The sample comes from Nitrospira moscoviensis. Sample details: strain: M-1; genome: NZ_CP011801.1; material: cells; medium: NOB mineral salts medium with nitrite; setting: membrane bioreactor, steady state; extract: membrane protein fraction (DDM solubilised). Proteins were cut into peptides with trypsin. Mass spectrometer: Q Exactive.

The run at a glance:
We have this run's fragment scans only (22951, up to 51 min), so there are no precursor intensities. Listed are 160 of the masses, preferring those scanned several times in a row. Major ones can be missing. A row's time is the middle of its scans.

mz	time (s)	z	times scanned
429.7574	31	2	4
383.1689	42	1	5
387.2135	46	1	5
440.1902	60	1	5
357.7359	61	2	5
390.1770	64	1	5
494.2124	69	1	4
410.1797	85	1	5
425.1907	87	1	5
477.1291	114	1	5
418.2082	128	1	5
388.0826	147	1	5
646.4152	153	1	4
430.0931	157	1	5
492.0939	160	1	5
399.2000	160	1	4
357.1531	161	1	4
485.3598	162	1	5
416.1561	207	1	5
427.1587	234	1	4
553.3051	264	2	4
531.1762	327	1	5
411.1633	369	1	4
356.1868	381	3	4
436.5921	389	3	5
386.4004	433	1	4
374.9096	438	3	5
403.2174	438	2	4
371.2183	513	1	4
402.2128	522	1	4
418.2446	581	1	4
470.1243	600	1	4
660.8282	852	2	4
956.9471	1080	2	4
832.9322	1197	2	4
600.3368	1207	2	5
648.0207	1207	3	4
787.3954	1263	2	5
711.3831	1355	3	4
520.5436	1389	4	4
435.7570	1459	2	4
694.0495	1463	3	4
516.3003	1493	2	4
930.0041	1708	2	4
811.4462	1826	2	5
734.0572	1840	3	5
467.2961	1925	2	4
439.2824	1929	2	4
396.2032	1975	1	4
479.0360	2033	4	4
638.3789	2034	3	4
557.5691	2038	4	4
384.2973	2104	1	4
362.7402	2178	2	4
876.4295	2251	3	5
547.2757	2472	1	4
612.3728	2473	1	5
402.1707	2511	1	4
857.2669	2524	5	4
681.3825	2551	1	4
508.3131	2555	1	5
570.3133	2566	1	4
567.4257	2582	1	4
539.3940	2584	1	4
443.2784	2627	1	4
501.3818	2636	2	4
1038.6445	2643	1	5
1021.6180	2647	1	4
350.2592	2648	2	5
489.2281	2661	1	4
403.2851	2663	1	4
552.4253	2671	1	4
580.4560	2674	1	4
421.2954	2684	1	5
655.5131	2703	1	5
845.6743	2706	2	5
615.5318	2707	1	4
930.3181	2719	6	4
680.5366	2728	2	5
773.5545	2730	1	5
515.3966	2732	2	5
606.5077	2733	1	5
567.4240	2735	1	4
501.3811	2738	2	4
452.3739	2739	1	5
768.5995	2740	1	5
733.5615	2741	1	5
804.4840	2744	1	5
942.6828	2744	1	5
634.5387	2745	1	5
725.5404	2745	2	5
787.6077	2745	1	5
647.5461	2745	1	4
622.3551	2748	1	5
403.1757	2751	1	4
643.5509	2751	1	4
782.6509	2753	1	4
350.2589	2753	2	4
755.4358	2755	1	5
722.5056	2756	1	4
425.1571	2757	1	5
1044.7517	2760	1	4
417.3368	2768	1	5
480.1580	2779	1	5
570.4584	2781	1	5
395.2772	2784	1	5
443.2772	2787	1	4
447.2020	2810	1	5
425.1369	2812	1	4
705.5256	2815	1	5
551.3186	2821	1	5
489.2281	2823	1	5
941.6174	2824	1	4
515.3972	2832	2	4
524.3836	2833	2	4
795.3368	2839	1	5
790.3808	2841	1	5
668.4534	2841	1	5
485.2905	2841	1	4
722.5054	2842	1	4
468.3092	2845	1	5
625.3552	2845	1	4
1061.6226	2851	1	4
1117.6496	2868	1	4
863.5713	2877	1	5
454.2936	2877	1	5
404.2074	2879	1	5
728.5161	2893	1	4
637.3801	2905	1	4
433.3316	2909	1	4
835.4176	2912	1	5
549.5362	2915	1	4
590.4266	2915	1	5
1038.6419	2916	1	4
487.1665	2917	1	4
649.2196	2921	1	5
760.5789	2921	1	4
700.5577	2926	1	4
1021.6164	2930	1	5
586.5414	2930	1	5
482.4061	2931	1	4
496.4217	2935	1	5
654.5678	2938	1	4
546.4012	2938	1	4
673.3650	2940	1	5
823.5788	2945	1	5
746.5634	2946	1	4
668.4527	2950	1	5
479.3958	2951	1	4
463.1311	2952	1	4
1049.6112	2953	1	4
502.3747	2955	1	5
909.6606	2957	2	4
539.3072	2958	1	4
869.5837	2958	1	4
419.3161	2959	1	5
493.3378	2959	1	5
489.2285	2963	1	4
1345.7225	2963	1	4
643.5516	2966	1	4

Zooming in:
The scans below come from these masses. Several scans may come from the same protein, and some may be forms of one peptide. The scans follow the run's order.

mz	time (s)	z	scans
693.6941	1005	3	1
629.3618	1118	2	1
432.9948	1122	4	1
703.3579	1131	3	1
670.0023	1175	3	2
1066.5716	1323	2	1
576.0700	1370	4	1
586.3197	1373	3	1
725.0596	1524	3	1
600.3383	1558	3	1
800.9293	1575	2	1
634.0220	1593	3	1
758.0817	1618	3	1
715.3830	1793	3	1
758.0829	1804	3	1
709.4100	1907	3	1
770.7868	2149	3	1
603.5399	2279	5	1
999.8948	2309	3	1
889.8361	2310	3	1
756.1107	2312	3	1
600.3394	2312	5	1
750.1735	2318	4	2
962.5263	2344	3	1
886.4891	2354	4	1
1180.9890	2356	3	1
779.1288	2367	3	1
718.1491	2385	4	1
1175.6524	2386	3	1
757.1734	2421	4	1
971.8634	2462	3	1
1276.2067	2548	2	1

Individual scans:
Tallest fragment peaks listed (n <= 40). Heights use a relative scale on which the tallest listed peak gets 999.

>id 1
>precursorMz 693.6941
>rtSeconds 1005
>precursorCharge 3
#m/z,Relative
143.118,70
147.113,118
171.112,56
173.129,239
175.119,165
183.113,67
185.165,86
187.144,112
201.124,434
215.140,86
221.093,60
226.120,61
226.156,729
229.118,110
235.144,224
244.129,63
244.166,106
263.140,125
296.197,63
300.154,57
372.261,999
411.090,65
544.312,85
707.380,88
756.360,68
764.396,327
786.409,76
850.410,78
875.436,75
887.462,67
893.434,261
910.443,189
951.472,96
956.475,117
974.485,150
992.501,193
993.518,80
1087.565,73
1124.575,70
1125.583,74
Hits:
- VTIDKDNSTIVEGYGDPKK, 0.99
Source protein: Chaperonin GroEL (groEL, A0A0K2G9S5)
Ions assigned: 147.113: y1; 173.129: a2; 183.113: b2-18; 187.144: int(TI-28); 201.124: b2; 215.140: int(TI); 221.093: int(GY); 226.156: int(PK); 229.118: int(ID); 235.144: y4-18^2+; 244.129: int(DK); 296.197: b3-18; 372.261: y3; 544.312: y5; 707.380: y6; 764.396: y7; 786.409: b7; 875.436: y8-18; 893.434: y8; 956.475: b9-18; 974.485: b9; 992.501: y9; 1087.565: b10

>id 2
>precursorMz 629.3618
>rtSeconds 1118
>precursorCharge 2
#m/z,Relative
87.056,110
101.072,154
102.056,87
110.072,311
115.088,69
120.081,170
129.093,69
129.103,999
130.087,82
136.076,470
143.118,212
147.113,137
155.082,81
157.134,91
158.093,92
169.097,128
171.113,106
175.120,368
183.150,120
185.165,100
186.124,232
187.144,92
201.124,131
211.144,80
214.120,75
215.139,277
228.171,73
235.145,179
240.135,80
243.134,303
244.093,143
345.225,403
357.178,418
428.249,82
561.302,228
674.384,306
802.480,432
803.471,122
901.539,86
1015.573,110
Hits:
- LENVKLTDLGR, 0.99
Source protein: Chaperonin GroEL (groEL, A0A0K2G9S5)
Ions assigned: 87.056: imm(N); 102.056: imm(E); 158.093: y1-17; 175.120: y1; 215.139: a2; 243.134: b2; 345.225: y3; 357.178: b3; 561.302: y5; 674.384: y6; 802.480: y7

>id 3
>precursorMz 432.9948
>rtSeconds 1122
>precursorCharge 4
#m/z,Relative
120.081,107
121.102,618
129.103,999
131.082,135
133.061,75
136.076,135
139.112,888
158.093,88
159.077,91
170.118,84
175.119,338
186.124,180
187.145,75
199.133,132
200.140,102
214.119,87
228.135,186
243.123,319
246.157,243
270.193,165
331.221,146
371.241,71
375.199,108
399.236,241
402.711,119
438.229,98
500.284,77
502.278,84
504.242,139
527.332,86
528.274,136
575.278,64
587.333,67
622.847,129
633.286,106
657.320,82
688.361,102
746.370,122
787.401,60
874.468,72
Hits:
- GTLNVAAVKAPGFGDRR, 0.99
Source protein: Chaperonin GroEL (groEL, A0A0K2G9S5)
Ions assigned: 120.081: imm(F); 131.082: a2; 158.093: y1-17; 159.077: b2; 175.119: y1; 331.221: y2; 402.711: y7^2+; 438.229: y8^2+; 502.278: y9^2+; 587.333: y11^2+; 622.847: y12^2+

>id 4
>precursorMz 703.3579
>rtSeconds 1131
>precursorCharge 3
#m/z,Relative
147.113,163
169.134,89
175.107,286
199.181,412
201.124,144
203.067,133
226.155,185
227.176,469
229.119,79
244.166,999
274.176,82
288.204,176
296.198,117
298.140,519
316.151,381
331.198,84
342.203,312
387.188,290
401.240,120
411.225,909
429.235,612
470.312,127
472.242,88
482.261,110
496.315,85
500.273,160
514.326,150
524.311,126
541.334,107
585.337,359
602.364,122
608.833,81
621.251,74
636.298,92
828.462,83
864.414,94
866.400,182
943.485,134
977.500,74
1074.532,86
Hits:
- RVTIDKDN[Deamidated]STIVEGYGDPK, 0.99
Source protein: Chaperonin GroEL (groEL, A0A0K2G9S5)
Ions assigned: 147.113: y1; 226.155: y2-18; 244.166: y2; 342.203: int(IVE); 401.240: int(STIV); 429.235: int(VTID); 470.312: b4; 472.242: b8^2+; 585.337: b5; 636.298: y6; 828.462: b7; 864.414: y8; 943.485: b8; 977.500: y9

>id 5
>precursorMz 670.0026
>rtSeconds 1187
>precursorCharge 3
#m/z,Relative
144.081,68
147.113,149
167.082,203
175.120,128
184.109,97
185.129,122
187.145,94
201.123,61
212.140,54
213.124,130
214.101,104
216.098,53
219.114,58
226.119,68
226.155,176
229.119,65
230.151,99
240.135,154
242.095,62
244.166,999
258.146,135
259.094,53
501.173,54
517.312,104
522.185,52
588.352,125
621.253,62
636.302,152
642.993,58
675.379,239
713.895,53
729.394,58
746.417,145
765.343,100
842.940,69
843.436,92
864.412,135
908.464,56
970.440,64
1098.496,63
Hits:
- [Carbamidomethyl]-VTIDKDNSTIVEGYGDPK, 0.40
- something else, 0.60
Source protein: Chaperonin GroEL (groEL, A0A0K2G9S5), if the peptide is right
Ions assigned: 147.113: y1; 201.123: int(ID-28); 226.155: y2-18; 229.119: int(ID); 230.151: a2; 240.135: b2-18; 244.166: y2; 258.146: b2; 636.302: y6; 765.343: y7; 864.412: y8

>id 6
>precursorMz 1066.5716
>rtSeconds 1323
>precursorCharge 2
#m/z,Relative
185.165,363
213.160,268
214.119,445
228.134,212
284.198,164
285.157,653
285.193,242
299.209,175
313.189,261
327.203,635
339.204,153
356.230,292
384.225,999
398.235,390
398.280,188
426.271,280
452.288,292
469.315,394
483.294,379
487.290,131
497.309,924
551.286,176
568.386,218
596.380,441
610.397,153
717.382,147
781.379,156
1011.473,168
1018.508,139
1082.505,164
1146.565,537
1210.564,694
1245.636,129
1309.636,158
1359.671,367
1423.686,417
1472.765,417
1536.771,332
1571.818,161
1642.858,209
Hits:
- IVGGVAVINVGAATETEM[Oxidation]KEK, 0.99
Source protein: Chaperonin GroEL (groEL, A0A0K2G9S5)
Ions assigned: 185.165: a2; 213.160: b2; 214.119: int(VGG); 228.134: int(GVA); 284.198: int(AVI); 285.157: int(GGVA); 299.209: a4; 313.189: int(VGGV); 327.203: b4; 384.225: int(INVG); 398.280: a5; 426.271: b5; 469.315: a6; 487.290: y4-64; 497.309: b6; 551.286: y4; 568.386: a7; 596.380: b7; 717.382: y6-64; 781.379: y6; 1011.473: y8; 1018.508: y9-64; 1082.505: y9; 1146.565: y11-64; 1210.564: y11; 1245.636: y12-64; 1309.636: y12; 1359.671: y13-64; 1423.686: y13; 1472.765: y14-64; 1536.771: y14; 1642.858: y16-64

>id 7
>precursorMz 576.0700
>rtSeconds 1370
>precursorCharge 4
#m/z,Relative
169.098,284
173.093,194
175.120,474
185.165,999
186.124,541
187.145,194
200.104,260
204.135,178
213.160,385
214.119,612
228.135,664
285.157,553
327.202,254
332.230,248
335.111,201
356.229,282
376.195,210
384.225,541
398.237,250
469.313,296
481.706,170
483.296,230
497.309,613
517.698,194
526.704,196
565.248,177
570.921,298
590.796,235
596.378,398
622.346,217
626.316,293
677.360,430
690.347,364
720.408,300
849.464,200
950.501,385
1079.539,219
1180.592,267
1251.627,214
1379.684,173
Hits:
- IVGGVAVINVGAATETEMKEK[Carbamidomethyl]K, 0.35
- IVGGVAVINVGAATETEMKEKK[Carbamidomethyl], 0.30
- IVGGVAVINVGAATETEMK[Carbamidomethyl]EKK, 0.05
- something else, 0.30
Localization is not certain.
Source protein: Chaperonin GroEL (groEL, A0A0K2G9S5), if the peptide is right
Ions assigned (top candidate): 173.093: int(AT); 185.165: a2; 186.124: int(NV-28); 200.104: int(GAA); 213.160: b2; 214.119: int(NV); 228.135: int(IN); 285.157: int(GGVA); 327.202: b4; 332.230: y2; 384.225: int(INVG); 398.237: int(AVIN); 469.313: a6; 497.309: b6; 590.796: y9^2+; 596.378: b7; 626.316: y10^2+; 690.347: y12^2+; 720.408: y5; 950.501: y7; 1079.539: y8; 1180.592: y9; 1251.627: y10; 1379.684: y12

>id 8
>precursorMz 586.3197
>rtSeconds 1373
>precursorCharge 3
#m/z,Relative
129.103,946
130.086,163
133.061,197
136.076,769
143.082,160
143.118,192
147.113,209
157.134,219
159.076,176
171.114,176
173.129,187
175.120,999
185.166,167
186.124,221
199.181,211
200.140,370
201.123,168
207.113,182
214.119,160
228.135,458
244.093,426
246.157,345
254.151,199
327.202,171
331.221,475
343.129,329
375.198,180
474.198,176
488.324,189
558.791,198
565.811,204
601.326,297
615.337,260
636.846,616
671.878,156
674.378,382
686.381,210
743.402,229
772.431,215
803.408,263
Compared with scan 3, the neutral mass is about 27.99 Da heavier. Recurring here: scan 3's b2, y1 and y2. Shifted by that mass, divided by the ion's charge: scan 3's y11^2+ to 601.326, y12^2+ to 636.846.
Hits:
- GTLNVAAVK[Formyl]APGFGDRR, 0.70
- something else, 0.30
Source protein: Chaperonin GroEL (groEL, A0A0K2G9S5), if the peptide is right
Ions assigned: 159.076: b2; 175.120: y1; 254.151: b3-18; 327.202: int(LNV); 331.221: y2; 474.198: int(PGFGD); 565.811: y10^2+; 601.326: y11^2+; 636.846: y12^2+; 686.381: y13^2+; 743.402: y14^2+

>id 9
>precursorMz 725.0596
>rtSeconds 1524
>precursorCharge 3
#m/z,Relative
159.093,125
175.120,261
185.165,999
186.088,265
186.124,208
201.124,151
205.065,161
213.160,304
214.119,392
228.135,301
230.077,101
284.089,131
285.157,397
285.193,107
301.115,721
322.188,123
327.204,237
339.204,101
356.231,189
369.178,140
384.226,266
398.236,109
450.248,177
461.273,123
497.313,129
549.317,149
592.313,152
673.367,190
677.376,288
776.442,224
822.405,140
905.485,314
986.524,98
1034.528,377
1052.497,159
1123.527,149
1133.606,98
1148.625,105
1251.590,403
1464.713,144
Against scan 6, this peptide measures about 41.03 Da heavier. The peaks in common include that scan's b2, b4 and b6. Shifted by that mass: scan 6's y4 to 592.313, y6 to 822.405, y8 to 1052.497, y9 to 1123.527, y11 to 1251.590.
Hits:
- IVGGVAVINVGAATETEMK[Carbamidomethyl]EK, 0.50
- IVGGVAVINVGAATETEMKE[Carbamidomethyl]K, 0.15
- IVGGVAVINVGAATETEMKEK[Carbamidomethyl], 0.10
- something else, 0.25
Localization is not certain.
Source protein: Chaperonin GroEL (groEL, A0A0K2G9S5), if the peptide is right
Ions assigned (top candidate): 185.165: a2; 213.160: b2; 214.119: int(VGG); 228.135: int(GVA); 285.157: int(GGVA); 327.204: b4; 384.226: int(INVG); 461.273: y3; 497.313: b6; 592.313: y4; 822.405: y6; 1052.497: y8; 1123.527: y9; 1251.590: y11; 1464.713: y13

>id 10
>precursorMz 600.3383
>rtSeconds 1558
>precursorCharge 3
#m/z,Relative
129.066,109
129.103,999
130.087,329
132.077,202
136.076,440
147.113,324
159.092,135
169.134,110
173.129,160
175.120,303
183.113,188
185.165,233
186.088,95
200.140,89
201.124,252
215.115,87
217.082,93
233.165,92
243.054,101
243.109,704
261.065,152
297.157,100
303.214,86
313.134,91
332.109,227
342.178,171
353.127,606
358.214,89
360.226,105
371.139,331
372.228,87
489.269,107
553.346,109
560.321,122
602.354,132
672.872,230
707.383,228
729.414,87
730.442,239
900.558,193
Hits:
- GGQVISEDLGIKLENVK, 0.99
Source protein: Chaperonin GroEL (groEL, A0A0K2G9S5)
Ions assigned: 129.103: y1-18; 130.087: y1-17; 147.113: y1; 215.115: a3; 243.109: b3; 332.109: int(SED); 342.178: b4; 360.226: y3; 489.269: y4; 602.354: y5; 672.872: y12^2+; 729.414: y13^2+; 730.442: y6; 900.558: y8

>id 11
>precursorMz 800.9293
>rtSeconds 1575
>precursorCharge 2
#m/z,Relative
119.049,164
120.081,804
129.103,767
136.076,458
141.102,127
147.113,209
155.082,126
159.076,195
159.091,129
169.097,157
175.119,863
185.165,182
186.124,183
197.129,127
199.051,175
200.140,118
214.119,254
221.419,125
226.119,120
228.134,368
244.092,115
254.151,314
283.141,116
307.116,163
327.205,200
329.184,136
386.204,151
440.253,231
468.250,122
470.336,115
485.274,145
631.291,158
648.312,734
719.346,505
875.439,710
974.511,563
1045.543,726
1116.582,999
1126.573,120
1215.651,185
Hits:
- GTLNVAAVK[Formyl]APGFGDR, 0.90
Source protein: Chaperonin GroEL (groEL, A0A0K2G9S5)
Ions assigned: 120.081: imm(F); 141.102: int(AP-28); 155.082: int(PG); 159.076: b2; 169.097: int(AP); 175.119: y1; 186.124: int(NV-28); 200.140: int(LN-28); 214.119: int(NV); 226.119: int(APG); 228.134: int(LN); 254.151: b3-18; 327.205: int(LNV); 329.184: int(TLN); 386.204: b4; 468.250: b5-17; 485.274: b5; 648.312: y6; 719.346: y7; 875.439: y8; 974.511: y9; 1045.543: y10; 1116.582: y11; 1215.651: y12

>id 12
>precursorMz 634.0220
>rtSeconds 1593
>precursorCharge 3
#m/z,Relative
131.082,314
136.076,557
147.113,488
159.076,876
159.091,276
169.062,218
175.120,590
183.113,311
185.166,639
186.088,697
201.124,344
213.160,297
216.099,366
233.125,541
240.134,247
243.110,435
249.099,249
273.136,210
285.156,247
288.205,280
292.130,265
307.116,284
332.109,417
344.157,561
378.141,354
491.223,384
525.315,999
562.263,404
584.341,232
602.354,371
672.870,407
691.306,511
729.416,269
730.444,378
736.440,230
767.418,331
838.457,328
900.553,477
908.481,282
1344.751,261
Against scan 10, the neutral mass is about 101.05 Da heavier. Recurring here: scan 10's y1, y5, y6, y8, y12^2+ and y13^2+. Moved by the same mass: scan 10's b3 to 344.157 (b4 here).
Hits:
- TGGQVISEDLGIKLENVK, 0.99
Source protein: Chaperonin GroEL (groEL, A0A0K2G9S5)
Ions assigned: 131.082: a2; 147.113: y1; 159.076: b2; 216.099: b3; 243.110: int(GGQ); 285.156: int(GQV); 332.109: int(SED); 344.157: b4; 584.341: y5-18; 602.354: y5; 672.870: y12^2+; 729.416: y13^2+; 730.444: y6; 900.553: y8; 1344.751: y12

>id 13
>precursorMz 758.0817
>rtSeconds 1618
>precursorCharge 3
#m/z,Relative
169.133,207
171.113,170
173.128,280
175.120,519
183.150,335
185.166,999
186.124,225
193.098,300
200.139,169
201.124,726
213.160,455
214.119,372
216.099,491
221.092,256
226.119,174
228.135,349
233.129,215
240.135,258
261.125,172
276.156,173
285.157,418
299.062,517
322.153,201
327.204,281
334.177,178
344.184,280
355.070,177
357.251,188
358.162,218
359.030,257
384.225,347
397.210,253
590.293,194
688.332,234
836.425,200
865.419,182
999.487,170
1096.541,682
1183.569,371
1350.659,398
Hits:
- IVGGVAVINVGAATETEMKEK[Formyl]K, 0.20
- IVGGVAVINVGAATETEMK[Formyl]EKK, 0.15
- something else, 0.65
Localization is not certain.
Source protein: Chaperonin GroEL (groEL, A0A0K2G9S5), if the peptide is right
Ions assigned (top candidate): 185.166: a2; 213.160: b2; 327.204: b4; 1350.659: y12

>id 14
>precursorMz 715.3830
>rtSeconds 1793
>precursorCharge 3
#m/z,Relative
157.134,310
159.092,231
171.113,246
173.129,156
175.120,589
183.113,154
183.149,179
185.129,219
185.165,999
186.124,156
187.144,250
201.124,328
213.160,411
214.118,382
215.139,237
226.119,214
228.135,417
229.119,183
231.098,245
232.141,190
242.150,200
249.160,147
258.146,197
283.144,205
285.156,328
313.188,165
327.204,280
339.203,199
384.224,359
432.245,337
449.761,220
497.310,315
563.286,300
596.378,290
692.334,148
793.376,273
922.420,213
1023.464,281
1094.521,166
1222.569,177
Compared with scan 6, this peptide measures about 12.00 Da heavier. Recurring here: that scan's b2, b4, b6 and b7. Moved by the same mass: that scan's y4 to 563.286, y6 to 793.376, y8 to 1023.464, y9 to 1094.521, y11 to 1222.569.
Hits:
- IVGGVAVINVGAATETEMK[Formyl]EK, 0.90
Source protein: Chaperonin GroEL (groEL, A0A0K2G9S5)
Ions assigned: 171.113: int(VA); 185.165: a2; 186.124: int(NV-28); 213.160: b2; 214.118: int(NV); 228.135: int(IN); 231.098: int(TE); 258.146: y2-18; 285.156: int(GGVA); 313.188: int(VGGV); 327.204: b4; 384.224: int(INVG); 432.245: y3; 497.310: b6; 563.286: y4; 596.378: b7; 692.334: y5; 793.376: y6; 922.420: y7; 1023.464: y8; 1094.521: y9; 1222.569: y11

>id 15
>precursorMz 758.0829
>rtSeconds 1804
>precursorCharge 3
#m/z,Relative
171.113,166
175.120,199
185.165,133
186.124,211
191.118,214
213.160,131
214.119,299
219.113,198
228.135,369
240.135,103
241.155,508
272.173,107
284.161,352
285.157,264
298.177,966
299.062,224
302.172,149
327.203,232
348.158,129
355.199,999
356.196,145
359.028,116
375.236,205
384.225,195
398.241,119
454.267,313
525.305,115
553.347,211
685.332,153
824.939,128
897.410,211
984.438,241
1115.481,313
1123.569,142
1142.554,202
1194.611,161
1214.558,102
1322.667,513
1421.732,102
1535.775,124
Hits:
- [Formyl]-IVGGVAVINVGAATETEMKEKK, 0.90
Source protein: Chaperonin GroEL (groEL, A0A0K2G9S5)
Ions assigned: 171.113: int(VA); 186.124: int(NV-28); 213.160: a2; 214.119: int(NV); 228.135: int(IN); 241.155: b2; 285.157: int(GGVA); 298.177: b3; 327.203: a4; 355.199: b4; 384.225: int(INVG); 398.241: int(AVIN); 454.267: b5; 525.305: b6; 824.939: y15^2+; 1123.569: y9; 1194.611: y10; 1322.667: y12; 1421.732: y13; 1535.775: y14

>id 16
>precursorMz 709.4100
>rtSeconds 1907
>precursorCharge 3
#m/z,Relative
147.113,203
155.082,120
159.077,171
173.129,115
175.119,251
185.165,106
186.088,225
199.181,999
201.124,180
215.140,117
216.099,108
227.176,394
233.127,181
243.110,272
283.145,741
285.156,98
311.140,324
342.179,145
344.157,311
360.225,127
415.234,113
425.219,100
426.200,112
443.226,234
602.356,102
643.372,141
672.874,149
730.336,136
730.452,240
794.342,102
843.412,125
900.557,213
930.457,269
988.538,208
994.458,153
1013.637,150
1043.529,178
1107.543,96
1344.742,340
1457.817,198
Against scan 12, the neutral mass is about 226.16 Da heavier. The peaks in common include scan 12's y1, y5, y6, y8, y12 and y12^2+.
Hits:
- ILTGGQVISEDLGIKLENVK, 0.90
Source protein: Chaperonin GroEL (groEL, A0A0K2G9S5)
Ions assigned: 147.113: y1; 199.181: a2; 216.099: int(TGG); 227.176: b2; 243.110: int(GGQ); 285.156: int(GQV); 342.179: int(GGQV); 344.157: int(TGGQ); 360.225: y3; 602.356: y5; 672.874: y12^2+; 730.452: y6; 900.557: y8; 1013.637: y9; 1344.742: y12; 1457.817: y13

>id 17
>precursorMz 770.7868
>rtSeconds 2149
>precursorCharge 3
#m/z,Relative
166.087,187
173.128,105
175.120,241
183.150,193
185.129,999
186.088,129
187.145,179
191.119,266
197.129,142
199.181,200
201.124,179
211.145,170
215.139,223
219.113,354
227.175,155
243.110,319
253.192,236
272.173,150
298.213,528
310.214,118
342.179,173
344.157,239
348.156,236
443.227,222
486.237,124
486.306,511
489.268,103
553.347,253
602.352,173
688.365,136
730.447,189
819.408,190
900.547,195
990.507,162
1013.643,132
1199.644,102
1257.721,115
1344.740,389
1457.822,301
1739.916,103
Relative to scan 16, this peptide measures about 184.13 Da heavier. The peaks in common include that scan's y5, y6, y8, y9, y12 and y13.
Hits:
- IAILTGGQVISEDLGIKLENVK, 0.90
Source protein: Chaperonin GroEL (groEL, A0A0K2G9S5)
Ions assigned: 185.129: b2; 243.110: int(GGQ); 298.213: b3; 342.179: int(GGQV); 344.157: int(TGGQ); 489.268: y4; 602.352: y5; 730.447: y6; 900.547: y8; 1013.643: y9; 1344.740: y12; 1457.822: y13

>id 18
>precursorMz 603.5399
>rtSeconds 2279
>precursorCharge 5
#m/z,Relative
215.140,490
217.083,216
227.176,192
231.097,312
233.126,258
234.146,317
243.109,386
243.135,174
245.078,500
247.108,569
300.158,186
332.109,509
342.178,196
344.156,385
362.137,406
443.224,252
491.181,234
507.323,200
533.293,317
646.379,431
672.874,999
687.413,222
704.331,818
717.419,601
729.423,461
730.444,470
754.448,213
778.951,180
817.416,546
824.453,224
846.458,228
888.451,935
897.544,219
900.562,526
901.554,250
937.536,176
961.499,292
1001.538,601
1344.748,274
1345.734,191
Compared with scan 17, the neutral mass is about 703.32 Da heavier. Shared peaks include scan 17's y6, y8 and y12. Moved by the same mass: scan 17's b2 to 888.451 (b8 here), b3 to 1001.538 (b9 here).
Hits:
- KAM[Oxidation]LEDIAILTGGQVISEDLGIKLENVK, 0.90
Source protein: Chaperonin GroEL (groEL, A0A0K2G9S5)
Ions assigned: 215.140: int(LT); 217.083: int(SE); 227.176: int(IL); 243.109: int(GGQ); 243.135: int(LE); 245.078: int(ED); 300.158: int(DIA); 332.109: int(SED); 342.178: int(GGQV); 344.156: b6-17^2+; 507.323: y9^2+; 672.874: y12^2+; 704.331: b6; 729.423: y13^2+; 730.444: y6; 778.951: y14^2+; 817.416: b7; 824.453: b8-64; 888.451: b8; 900.562: y8; 937.536: b9-64; 1001.538: b9; 1344.748: y12

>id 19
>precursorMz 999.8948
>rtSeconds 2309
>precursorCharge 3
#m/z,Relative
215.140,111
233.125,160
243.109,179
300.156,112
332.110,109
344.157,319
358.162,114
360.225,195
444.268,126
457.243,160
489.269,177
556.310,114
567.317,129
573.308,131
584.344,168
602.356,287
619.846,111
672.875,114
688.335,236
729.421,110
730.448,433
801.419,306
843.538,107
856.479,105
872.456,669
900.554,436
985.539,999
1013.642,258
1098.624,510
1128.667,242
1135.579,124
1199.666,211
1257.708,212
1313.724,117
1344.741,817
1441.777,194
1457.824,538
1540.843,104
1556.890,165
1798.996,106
Relative to scan 18, the neutral mass is about 16.00 Da lighter. Recurring here: scan 18's y6, y8, y12, y12^2+ and y13^2+. Moved by the same mass: scan 18's b6 to 688.335, b7 to 801.419, b8 to 872.456, b9 to 985.539.
Hits:
- KAMLEDIAILTGGQVISEDLGIKLENVK, 0.99
Source protein: Chaperonin GroEL (groEL, A0A0K2G9S5)
Ions assigned: 215.140: int(LT); 243.109: int(GGQ); 300.156: int(DIA); 332.110: int(SED); 344.157: int(TGGQ); 358.162: int(LED); 360.225: y3; 444.268: b4; 489.269: y4; 573.308: b5; 584.344: y5-18; 602.356: y5; 619.846: b12-18^2+; 672.875: y12^2+; 688.335: b6; 729.421: y13^2+; 730.448: y6; 801.419: b7; 843.538: y7; 872.456: b8; 900.554: y8; 985.539: b9; 1013.642: y9; 1098.624: b10; 1128.667: y10; 1199.666: b11; 1257.708: y11; 1313.724: b13; 1344.741: y12; 1441.777: b14; 1457.824: y13; 1540.843: b15; 1556.890: y14; 1798.996: y17

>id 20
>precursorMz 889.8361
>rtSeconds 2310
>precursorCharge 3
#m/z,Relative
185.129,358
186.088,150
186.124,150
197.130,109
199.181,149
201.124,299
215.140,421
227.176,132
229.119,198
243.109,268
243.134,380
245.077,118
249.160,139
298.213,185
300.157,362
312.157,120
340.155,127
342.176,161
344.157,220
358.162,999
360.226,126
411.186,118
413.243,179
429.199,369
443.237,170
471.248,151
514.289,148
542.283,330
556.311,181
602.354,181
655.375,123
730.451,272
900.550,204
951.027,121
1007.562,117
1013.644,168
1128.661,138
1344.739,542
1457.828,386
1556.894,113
Against scan 19, this peptide measures about 330.18 Da lighter. The peaks in common include scan 19's y5, y6, y8, y9, y10, y12, y13 and y14. Moved by the same mass: that scan's b5 to 243.134 (b2 here), b6 to 358.162 (b3 here), b7 to 471.248 (b4 here), b8 to 542.283 (b5 here), b9 to 655.375 (b6 here).
Hits:
- LEDIAILTGGQVISEDLGIKLENVK, 0.99
Source protein: Chaperonin GroEL (groEL, A0A0K2G9S5)
Ions assigned: 185.129: int(IA); 186.088: int(GQ); 199.181: int(IL-28); 201.124: int(IS); 215.140: a2; 227.176: int(IL); 229.119: int(DI); 243.109: int(GGQ); 243.134: b2; 245.077: int(ED); 298.213: int(IAI); 300.157: int(DIA); 340.155: b3-18; 342.176: int(GGQV); 344.157: int(TGGQ); 358.162: b3; 360.226: y3; 413.243: int(DIAI); 429.199: int(EDIA); 471.248: b4; 514.289: a5; 542.283: b5; 602.354: y5; 655.375: b6; 730.451: y6; 900.550: y8; 1013.644: y9; 1128.661: y10; 1344.739: y12; 1457.828: y13; 1556.894: y14

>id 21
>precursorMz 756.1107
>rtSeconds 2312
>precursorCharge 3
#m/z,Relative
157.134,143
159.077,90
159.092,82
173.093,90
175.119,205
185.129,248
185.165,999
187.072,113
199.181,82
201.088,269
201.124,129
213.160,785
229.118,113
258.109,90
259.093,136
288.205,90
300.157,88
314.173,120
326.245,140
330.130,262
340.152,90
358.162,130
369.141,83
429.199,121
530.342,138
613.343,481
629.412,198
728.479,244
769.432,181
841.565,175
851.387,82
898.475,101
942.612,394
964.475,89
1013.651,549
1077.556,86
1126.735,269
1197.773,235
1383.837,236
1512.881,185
Hits:
- VIIAEEVEGEALATLVVNKLR, 0.99
Source protein: Chaperonin GroEL (groEL, A0A0K2G9S5)
Ions assigned: 157.134: int(IA-28); 159.077: int(EG-28); 173.093: int(AT); 175.119: y1; 185.129: int(IA); 185.165: a2; 187.072: int(EG); 201.088: int(AE); 201.124: int(EV-28); 213.160: b2; 229.118: int(EV); 258.109: int(GEA); 259.093: int(EE); 288.205: y2; 314.173: int(IAE); 326.245: b3; 330.130: int(AEE); 340.152: int(EEV-18); 358.162: int(EEV); 429.199: int(AEEV); 530.342: y4; 629.412: y5; 728.479: y6; 841.565: y7; 942.612: y8; 1013.651: y9; 1126.735: y10; 1197.773: y11; 1383.837: y13; 1512.881: y14

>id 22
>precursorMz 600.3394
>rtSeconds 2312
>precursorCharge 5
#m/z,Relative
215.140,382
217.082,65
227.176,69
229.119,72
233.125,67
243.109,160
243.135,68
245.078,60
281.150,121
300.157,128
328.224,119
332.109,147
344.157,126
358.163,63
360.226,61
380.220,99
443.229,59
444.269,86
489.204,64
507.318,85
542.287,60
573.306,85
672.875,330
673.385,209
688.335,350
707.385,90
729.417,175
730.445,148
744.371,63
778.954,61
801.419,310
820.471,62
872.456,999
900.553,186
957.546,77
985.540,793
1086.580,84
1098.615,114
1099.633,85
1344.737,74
Same neutral mass as scan 19, at another charge and at about the same time. Recurring here: scan 19's b9, b10, y3, y6, y8, y12, y12^2+ and y13^2+.
Hits:
- KAMLEDIAILTGGQVISEDLGIKLENVK, 0.99
Source protein: Chaperonin GroEL (groEL, A0A0K2G9S5)
Ions assigned: 215.140: int(LT); 217.082: int(SE); 227.176: int(IL); 229.119: int(DI); 243.109: int(GGQ); 243.135: int(LE); 245.078: int(ED); 300.157: int(DIA); 328.224: int(ILT); 332.109: int(SED); 344.157: int(TGGQ); 358.163: int(LED); 360.226: y3; 444.269: b4; 489.204: int(MLED); 507.318: y9^2+; 573.306: b5; 672.875: y12^2+; 688.335: b6; 729.417: y13^2+; 730.445: y6; 778.954: y14^2+; 801.419: b7; 872.456: b8; 900.553: y8; 957.546: a9; 985.540: b9; 1098.615: b10; 1344.737: y12

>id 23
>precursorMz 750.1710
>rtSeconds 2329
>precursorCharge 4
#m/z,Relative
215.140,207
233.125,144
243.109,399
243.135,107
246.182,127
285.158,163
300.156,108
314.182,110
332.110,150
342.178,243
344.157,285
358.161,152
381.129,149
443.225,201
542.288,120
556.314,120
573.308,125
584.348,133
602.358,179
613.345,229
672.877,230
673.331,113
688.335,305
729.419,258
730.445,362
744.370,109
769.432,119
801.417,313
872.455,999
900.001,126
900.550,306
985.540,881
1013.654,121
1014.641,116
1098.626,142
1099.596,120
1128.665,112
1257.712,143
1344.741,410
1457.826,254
The same neutral mass as scan 22, at another charge and at about the same time. Shared peaks include scan 22's b8, b9, b10, y6, y8, y12, y12^2+ and y13^2+.
Hits:
- KAMLEDIAILTGGQVISEDLGIKLENVK, 0.99
Source protein: Chaperonin GroEL (groEL, A0A0K2G9S5)
Ions assigned: 215.140: int(LT); 243.109: int(GGQ); 243.135: int(LE); 246.182: y2; 285.158: int(GQV); 300.156: int(DIA); 332.110: int(SED); 342.178: int(GGQV); 344.157: int(TGGQ); 358.161: int(LED); 573.308: b5; 584.348: y5-18; 602.358: y5; 672.877: y12^2+; 688.335: b6; 729.419: y13^2+; 730.445: y6; 801.417: b7; 872.455: b8; 900.001: y17^2+; 900.550: y8; 985.540: b9; 1098.626: b10; 1128.665: y10; 1257.712: y11; 1344.741: y12; 1457.826: y13

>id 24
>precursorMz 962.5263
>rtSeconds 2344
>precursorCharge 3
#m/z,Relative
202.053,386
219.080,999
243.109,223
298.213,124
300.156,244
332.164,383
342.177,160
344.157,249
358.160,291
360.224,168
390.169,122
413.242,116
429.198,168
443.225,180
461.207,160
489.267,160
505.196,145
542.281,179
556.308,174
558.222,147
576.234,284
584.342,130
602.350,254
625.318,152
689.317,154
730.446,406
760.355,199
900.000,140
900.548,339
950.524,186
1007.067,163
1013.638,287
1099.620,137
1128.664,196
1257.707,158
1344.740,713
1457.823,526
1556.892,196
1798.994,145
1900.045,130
Relative to scan 18, the neutral mass is about 128.11 Da lighter. Recurring here: that scan's y6, y8 and y12. Moved by the same mass: that scan's b6 to 576.234 (b5 here), b7 to 689.317 (b6 here), b8 to 760.355 (b7 here).
Hits:
- AM[Oxidation]LEDIAILTGGQVISEDLGIKLENVK, 0.99
Source protein: Chaperonin GroEL (groEL, A0A0K2G9S5)
Ions assigned: 219.080: b2; 243.109: int(GGQ); 298.213: int(IAI); 300.156: int(DIA); 332.164: b3; 342.177: int(GGQV); 344.157: int(TGGQ); 358.160: int(LED); 360.224: y3; 390.169: int(M[Oxidation]LE); 413.242: int(DIAI); 429.198: int(EDIA); 461.207: b4; 489.267: y4; 505.196: int(M[Oxidation]LED); 558.222: b5-18; 576.234: b5; 584.342: y5-18; 602.350: y5; 625.318: b6-64; 689.317: b6; 730.446: y6; 760.355: b7; 900.000: y17^2+; 900.548: y8; 950.524: y18^2+; 1007.067: y19^2+; 1013.638: y9; 1128.664: y10; 1257.707: y11; 1344.740: y12; 1457.823: y13; 1556.892: y14; 1798.994: y17; 1900.045: y18

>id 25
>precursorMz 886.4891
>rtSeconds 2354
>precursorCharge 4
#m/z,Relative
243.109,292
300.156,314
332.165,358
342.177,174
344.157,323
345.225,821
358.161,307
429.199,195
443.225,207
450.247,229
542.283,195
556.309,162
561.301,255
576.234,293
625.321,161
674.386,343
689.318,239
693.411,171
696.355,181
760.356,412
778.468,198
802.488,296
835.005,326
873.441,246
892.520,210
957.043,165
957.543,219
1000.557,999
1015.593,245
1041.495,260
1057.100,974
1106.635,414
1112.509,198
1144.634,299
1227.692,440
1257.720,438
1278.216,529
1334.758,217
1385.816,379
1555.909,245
Hits:
- AM[Oxidation]LEDIAILTGGQVISEDLGIKLENVKLTDLGR isolated at M+2, 0.99
Source protein: Chaperonin GroEL (groEL, A0A0K2G9S5)
Ions assigned: 243.109: int(GGQ); 300.156: int(DIA); 332.165: b3; 342.177: int(GGQV); 344.157: int(TGGQ); 345.225: y3; 358.161: int(LED); 429.199: int(EDIA); 443.225: y4-17; 561.301: y5; 576.234: b5; 625.321: b6-64; 674.386: y6; 689.318: b6; 693.411: y12^2+; 696.355: b7-64; 760.356: b7; 778.468: y14^2+; 802.488: y7; 835.005: y15^2+; 873.441: b8; 892.520: y16^2+; 957.043: y17^2+; 957.543: y17^2+ iso1; 1000.557: y18^2+; 1015.593: y9; 1057.100: y19^2+; 1106.635: y20^2+; 1144.634: y10; 1227.692: y23^2+; 1257.720: y11; 1278.216: y24^2+; 1334.758: y25^2+; 1385.816: y12; 1555.909: y14

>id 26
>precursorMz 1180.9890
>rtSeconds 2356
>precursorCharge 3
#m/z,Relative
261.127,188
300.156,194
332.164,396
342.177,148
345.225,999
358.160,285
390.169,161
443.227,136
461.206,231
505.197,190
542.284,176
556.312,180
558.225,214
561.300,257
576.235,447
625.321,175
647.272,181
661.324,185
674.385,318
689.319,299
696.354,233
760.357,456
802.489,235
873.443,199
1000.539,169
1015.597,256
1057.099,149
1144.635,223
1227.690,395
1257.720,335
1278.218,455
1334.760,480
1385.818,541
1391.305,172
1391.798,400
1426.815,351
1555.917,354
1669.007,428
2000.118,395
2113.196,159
Against scan 24, this peptide measures about 655.39 Da heavier. The peaks in common include that scan's b3, b4, b5, b6 and b7. Shifted by that mass: scan 24's y3 to 1015.597 (y9 here), y4 to 1144.635 (y10 here), y5 to 1257.720 (y11 here), y6 to 1385.818 (y12 here), y8 to 1555.917 (y14 here).
Hits:
- AM[Oxidation]LEDIAILTGGQVISEDLGIKLENVKLTDLGR, 0.90
Source protein: Chaperonin GroEL (groEL, A0A0K2G9S5)
Ions assigned: 261.127: int(M[Oxidation]L); 300.156: int(DIA); 332.164: b3; 342.177: int(GGQV); 345.225: y3; 358.160: int(LED); 390.169: int(M[Oxidation]LE); 443.227: y4-17; 461.206: b4; 505.197: int(M[Oxidation]LED); 558.225: b5-18; 561.300: y5; 576.235: b5; 625.321: b6-64; 661.324: a6; 674.385: y6; 689.319: b6; 696.354: b7-64; 760.357: b7; 802.489: y7; 873.443: b8; 1015.597: y9; 1057.099: y19^2+; 1144.635: y10; 1227.690: y23^2+; 1257.720: y11; 1278.218: y24^2+; 1334.760: y25^2+; 1385.818: y12; 1391.305: y26^2+; 1391.798: y26^2+ iso1; 1426.815: y27^2+; 1555.917: y14; 1669.007: y15; 2000.118: y18; 2113.196: y19

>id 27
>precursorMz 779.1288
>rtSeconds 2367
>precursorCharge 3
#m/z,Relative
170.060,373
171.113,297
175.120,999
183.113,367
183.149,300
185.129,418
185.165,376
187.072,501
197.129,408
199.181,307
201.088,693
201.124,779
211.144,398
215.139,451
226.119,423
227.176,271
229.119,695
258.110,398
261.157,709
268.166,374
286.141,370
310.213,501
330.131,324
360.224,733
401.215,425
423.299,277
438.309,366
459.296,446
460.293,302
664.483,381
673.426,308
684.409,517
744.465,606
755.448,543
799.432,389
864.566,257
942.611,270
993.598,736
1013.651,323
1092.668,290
Hits:
- KPLVIIAEEVEGEALATLVVNK, 0.90
Source protein: Chaperonin GroEL (groEL, A0A0K2G9S5)
Ions assigned: 211.144: b4-17^2+; 258.110: int(GEA); 261.157: y2; 286.141: int(VEG); 310.213: int(PLV); 330.131: int(AEE); 360.224: y3; 423.299: int(PLVI); 438.309: b4; 459.296: y4; 664.483: b6; 673.426: y6; 744.465: y7; 864.566: b8; 993.598: b9; 1092.668: b10

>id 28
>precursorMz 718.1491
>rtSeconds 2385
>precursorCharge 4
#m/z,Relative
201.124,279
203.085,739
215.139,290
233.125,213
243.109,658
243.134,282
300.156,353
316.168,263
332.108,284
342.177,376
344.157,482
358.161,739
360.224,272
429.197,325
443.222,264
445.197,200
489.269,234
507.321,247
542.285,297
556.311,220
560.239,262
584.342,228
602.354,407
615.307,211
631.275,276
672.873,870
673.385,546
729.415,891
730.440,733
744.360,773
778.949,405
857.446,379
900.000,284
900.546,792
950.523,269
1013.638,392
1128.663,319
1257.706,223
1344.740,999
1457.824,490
Against scan 24, the neutral mass is about 15.99 Da lighter. Recurring here: that scan's y8, y9, y10, y11, y12, y13, y17^2+ and y18^2+. Shifted by that mass: scan 24's b2 to 203.085, b3 to 316.168, b5 to 560.239, b7 to 744.360.
Hits:
- AMLEDIAILTGGQVISEDLGIKLENVK, 0.99
Source protein: Chaperonin GroEL (groEL, A0A0K2G9S5)
Ions assigned: 201.124: int(IS); 203.085: b2; 215.139: int(LT); 243.109: int(GGQ); 243.134: int(LE); 300.156: int(DIA); 316.168: b3; 332.108: int(SED); 342.177: int(GGQV); 344.157: int(TGGQ); 358.161: int(LED); 360.224: y3; 429.197: int(EDIA); 445.197: int(ISED); 489.269: y4; 507.321: y9^2+; 560.239: b5; 584.342: y5-18; 602.354: y5; 672.873: y12^2+; 729.415: y13^2+; 730.440: y6; 744.360: b7; 778.949: y14^2+; 857.446: b8; 900.000: y17^2+; 900.546: y8; 950.523: y18^2+; 1013.638: y9; 1128.663: y10; 1257.706: y11; 1344.740: y12; 1457.824: y13

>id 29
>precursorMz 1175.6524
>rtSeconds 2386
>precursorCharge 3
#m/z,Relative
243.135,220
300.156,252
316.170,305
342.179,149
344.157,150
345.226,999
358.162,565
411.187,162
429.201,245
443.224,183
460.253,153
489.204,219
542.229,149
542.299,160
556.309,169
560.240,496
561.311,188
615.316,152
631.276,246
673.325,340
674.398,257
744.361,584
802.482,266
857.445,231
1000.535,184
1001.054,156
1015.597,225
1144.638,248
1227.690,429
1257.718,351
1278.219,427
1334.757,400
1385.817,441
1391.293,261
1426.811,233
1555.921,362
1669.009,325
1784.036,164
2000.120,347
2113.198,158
Against scan 26, the neutral mass is about 16.01 Da lighter. Recurring here: scan 26's y15, y18, y19, y23^2+, y24^2+, y25^2+, y26^2+ and y27^2+. Moved by the same mass: that scan's b6 to 673.325, b7 to 744.361, b8 to 857.445.
Hits:
- AMLEDIAILTGGQVISEDLGIKLENVKLTDLGR, 0.99
Source protein: Chaperonin GroEL (groEL, A0A0K2G9S5)
Ions assigned: 243.135: int(LE); 300.156: int(DIA); 316.170: b3; 342.179: int(GGQV); 344.157: int(TGGQ); 345.226: y3; 358.162: int(LED); 429.201: int(EDIA); 443.224: y4-17; 460.253: y4; 489.204: int(MLED); 542.229: b5-18; 560.240: b5; 673.325: b6; 744.361: b7; 802.482: y7; 857.445: b8; 1015.597: y9; 1144.638: y10; 1227.690: y23^2+; 1257.718: y11; 1278.219: y24^2+; 1334.757: y25^2+; 1385.817: y12; 1391.293: y26^2+; 1426.811: y27^2+; 1555.921: y14; 1669.009: y15; 1784.036: y16; 2000.120: y18; 2113.198: y19

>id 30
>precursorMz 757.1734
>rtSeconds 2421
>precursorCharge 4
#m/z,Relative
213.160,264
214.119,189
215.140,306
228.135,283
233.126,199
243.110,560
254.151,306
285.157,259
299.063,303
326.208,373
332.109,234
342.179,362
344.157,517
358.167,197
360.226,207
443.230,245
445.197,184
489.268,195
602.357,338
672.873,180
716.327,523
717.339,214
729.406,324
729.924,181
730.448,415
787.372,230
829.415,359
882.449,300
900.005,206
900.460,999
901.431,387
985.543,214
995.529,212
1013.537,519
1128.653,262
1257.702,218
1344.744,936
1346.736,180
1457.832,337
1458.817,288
Compared with scan 19, this peptide measures about 28.00 Da heavier. The peaks in common include that scan's y5, y6, y10, y11, y12, y12^2+, y13 and y13^2+. Shifted by that mass: scan 19's b6 to 716.327, b7 to 829.415, b8 to 900.460, b9 to 1013.537.
Hits:
- [Formyl]-KAMLEDIAILTGGQVISEDLGIKLENVK, 0.85
- something else, 0.15
Source protein: Chaperonin GroEL (groEL, A0A0K2G9S5)
Ions assigned: 213.160: int(VI); 214.119: int(NV); 215.140: int(LT); 228.135: b2; 243.110: int(GGQ); 285.157: int(GQV); 332.109: int(SED); 342.179: int(GGQV); 344.157: int(TGGQ); 360.226: y3; 445.197: int(ISED); 489.268: y4; 602.357: y5; 672.873: y12^2+; 716.327: b6; 729.406: y13^2+; 730.448: y6; 829.415: b7; 882.449: b8-18; 900.005: y17^2+; 900.460: b8; 985.543: a9; 995.529: b9-18; 1013.537: b9; 1128.653: y10; 1257.702: y11; 1344.744: y12; 1457.832: y13

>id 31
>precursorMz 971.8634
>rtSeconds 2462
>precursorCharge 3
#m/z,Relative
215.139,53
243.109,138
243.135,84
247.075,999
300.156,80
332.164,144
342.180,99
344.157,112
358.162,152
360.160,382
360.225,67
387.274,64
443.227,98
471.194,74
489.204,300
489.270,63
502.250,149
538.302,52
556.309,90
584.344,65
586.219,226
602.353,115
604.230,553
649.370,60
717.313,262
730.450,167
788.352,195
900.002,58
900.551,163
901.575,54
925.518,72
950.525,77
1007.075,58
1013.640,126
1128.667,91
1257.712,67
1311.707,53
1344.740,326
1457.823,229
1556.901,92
Relative to scan 24, the neutral mass is about 28.01 Da heavier. Shared peaks include scan 24's y10, y11, y12, y13, y14, y17^2+, y18^2+ and y19^2+. Moved by the same mass: that scan's b6 to 717.313, b7 to 788.352.
Hits:
- [Formyl]-AM[Oxidation]LEDIAILTGGQVISEDLGIKLENVK, 0.90
Source protein: Chaperonin GroEL (groEL, A0A0K2G9S5)
Ions assigned: 215.139: int(LT); 243.109: int(GGQ); 243.135: int(LE); 247.075: b2; 300.156: int(DIA); 332.164: a3; 342.180: int(GGQV); 344.157: int(TGGQ); 358.162: int(LED); 360.160: b3; 360.225: y3; 471.194: b4-18; 489.204: b4; 489.270: y4; 584.344: y5-18; 586.219: b5-18; 602.353: y5; 604.230: b5; 717.313: b6; 730.450: y6; 788.352: b7; 900.002: y17^2+; 900.551: y8; 950.525: y18^2+; 1007.075: y19^2+; 1013.640: y9; 1128.667: y10; 1257.712: y11; 1344.740: y12; 1457.823: y13; 1556.901: y14

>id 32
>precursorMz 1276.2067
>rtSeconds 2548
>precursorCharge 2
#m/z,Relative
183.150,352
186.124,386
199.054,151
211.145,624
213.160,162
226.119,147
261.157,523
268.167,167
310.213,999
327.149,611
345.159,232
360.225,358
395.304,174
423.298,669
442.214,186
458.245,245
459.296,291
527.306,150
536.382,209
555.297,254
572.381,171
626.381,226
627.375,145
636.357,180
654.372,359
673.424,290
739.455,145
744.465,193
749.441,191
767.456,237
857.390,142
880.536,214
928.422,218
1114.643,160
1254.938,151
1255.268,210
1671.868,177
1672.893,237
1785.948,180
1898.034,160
Hits:
- [Formyl]-MGKPLVIIAEEVEGEALATLVVNK, 0.30
- MGK[Formyl]PLVIIAEEVEGEALATLVVNK, 0.25
- something else, 0.45
Localization is not certain.
Source protein: Chaperonin GroEL (groEL, A0A0K2G9S5), if the peptide is right
Ions assigned (top candidate): 183.150: int(PL-28); 186.124: int(GK); 199.054: b2-18; 211.145: int(PL); 213.160: int(LV); 261.157: y2; 310.213: int(PLV); 327.149: b3-18; 345.159: b3; 360.225: y3; 423.298: int(PLVI); 442.214: b4; 459.296: y4; 527.306: a5; 536.382: int(PLVII); 555.297: b5; 572.381: y5; 636.357: b6-18; 654.372: b6; 673.424: y6; 739.455: a7; 744.465: y7; 749.441: b7-18; 767.456: b7; 880.536: b8; 1114.643: y11; 1671.868: y16; 1898.034: y18

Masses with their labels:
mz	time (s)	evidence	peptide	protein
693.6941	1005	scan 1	VTIDKDNSTIVEGYGDPKK	groEL
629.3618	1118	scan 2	LENVKLTDLGR	groEL
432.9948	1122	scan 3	GTLNVAAVKAPGFGDRR	groEL
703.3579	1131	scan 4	RVTIDKDN[Deamidated]STIVEGYGDPK	groEL
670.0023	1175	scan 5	[Carbamidomethyl]-VTIDKDNSTIVEGYGDPK (only a guess)	groEL, if the peptide is right
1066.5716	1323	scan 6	IVGGVAVINVGAATETEM[Oxidation]KEK	groEL
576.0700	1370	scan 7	IVGGVAVINVGAATETEMKEK[Carbamidomethyl]K (only a guess)	groEL, if the peptide is right
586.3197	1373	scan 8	GTLNVAAVK[Formyl]APGFGDRR (uncertain)	groEL, if the peptide is right
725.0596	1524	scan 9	IVGGVAVINVGAATETEMK[Carbamidomethyl]EK (uncertain)	groEL, if the peptide is right
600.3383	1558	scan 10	GGQVISEDLGIKLENVK	groEL
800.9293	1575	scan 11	GTLNVAAVK[Formyl]APGFGDR	groEL
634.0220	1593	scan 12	TGGQVISEDLGIKLENVK	groEL
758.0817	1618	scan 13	IVGGVAVINVGAATETEMKEK[Formyl]K (only a guess)	groEL, if the peptide is right
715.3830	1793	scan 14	IVGGVAVINVGAATETEMK[Formyl]EK	groEL
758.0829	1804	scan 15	[Formyl]-IVGGVAVINVGAATETEMKEKK	groEL
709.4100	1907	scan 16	ILTGGQVISEDLGIKLENVK	groEL
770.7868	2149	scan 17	IAILTGGQVISEDLGIKLENVK	groEL
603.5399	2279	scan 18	KAM[Oxidation]LEDIAILTGGQVISEDLGIKLENVK	groEL
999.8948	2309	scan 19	KAMLEDIAILTGGQVISEDLGIKLENVK	groEL
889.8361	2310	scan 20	LEDIAILTGGQVISEDLGIKLENVK	groEL
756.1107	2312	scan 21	VIIAEEVEGEALATLVVNKLR	groEL
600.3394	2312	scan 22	KAMLEDIAILTGGQVISEDLGIKLENVK	groEL
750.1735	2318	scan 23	KAMLEDIAILTGGQVISEDLGIKLENVK	groEL
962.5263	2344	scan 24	AM[Oxidation]LEDIAILTGGQVISEDLGIKLENVK	groEL
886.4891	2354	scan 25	AM[Oxidation]LEDIAILTGGQVISEDLGIKLENVKLTDLGR isolated at M+2	groEL
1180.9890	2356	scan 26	AM[Oxidation]LEDIAILTGGQVISEDLGIKLENVKLTDLGR	groEL
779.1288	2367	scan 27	KPLVIIAEEVEGEALATLVVNK	groEL
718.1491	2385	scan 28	AMLEDIAILTGGQVISEDLGIKLENVK	groEL
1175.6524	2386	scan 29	AMLEDIAILTGGQVISEDLGIKLENVKLTDLGR	groEL
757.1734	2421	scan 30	[Formyl]-KAMLEDIAILTGGQVISEDLGIKLENVK	groEL
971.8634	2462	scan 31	[Formyl]-AM[Oxidation]LEDIAILTGGQVISEDLGIKLENVK	groEL
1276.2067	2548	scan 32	[Formyl]-MGKPLVIIAEEVEGEALATLVVNK (only a guess)	groEL, if the peptide is right

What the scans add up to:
- Scans 1, 2, 3, 4, 6, 10, 11, 12, 14, 15, 16, 17, 18, 19, 20, 21, 22, 23, 24, 25, 26, 27, 28, 29, 30 and 31: 17 peptides of Chaperonin GroEL (groEL, A0A0K2G9S5). These scans cover residues 244-318, 321-340 and 371-392 of its 545 residues. Scans 5, 7, 8, 9, 13 and 32 may belong here too.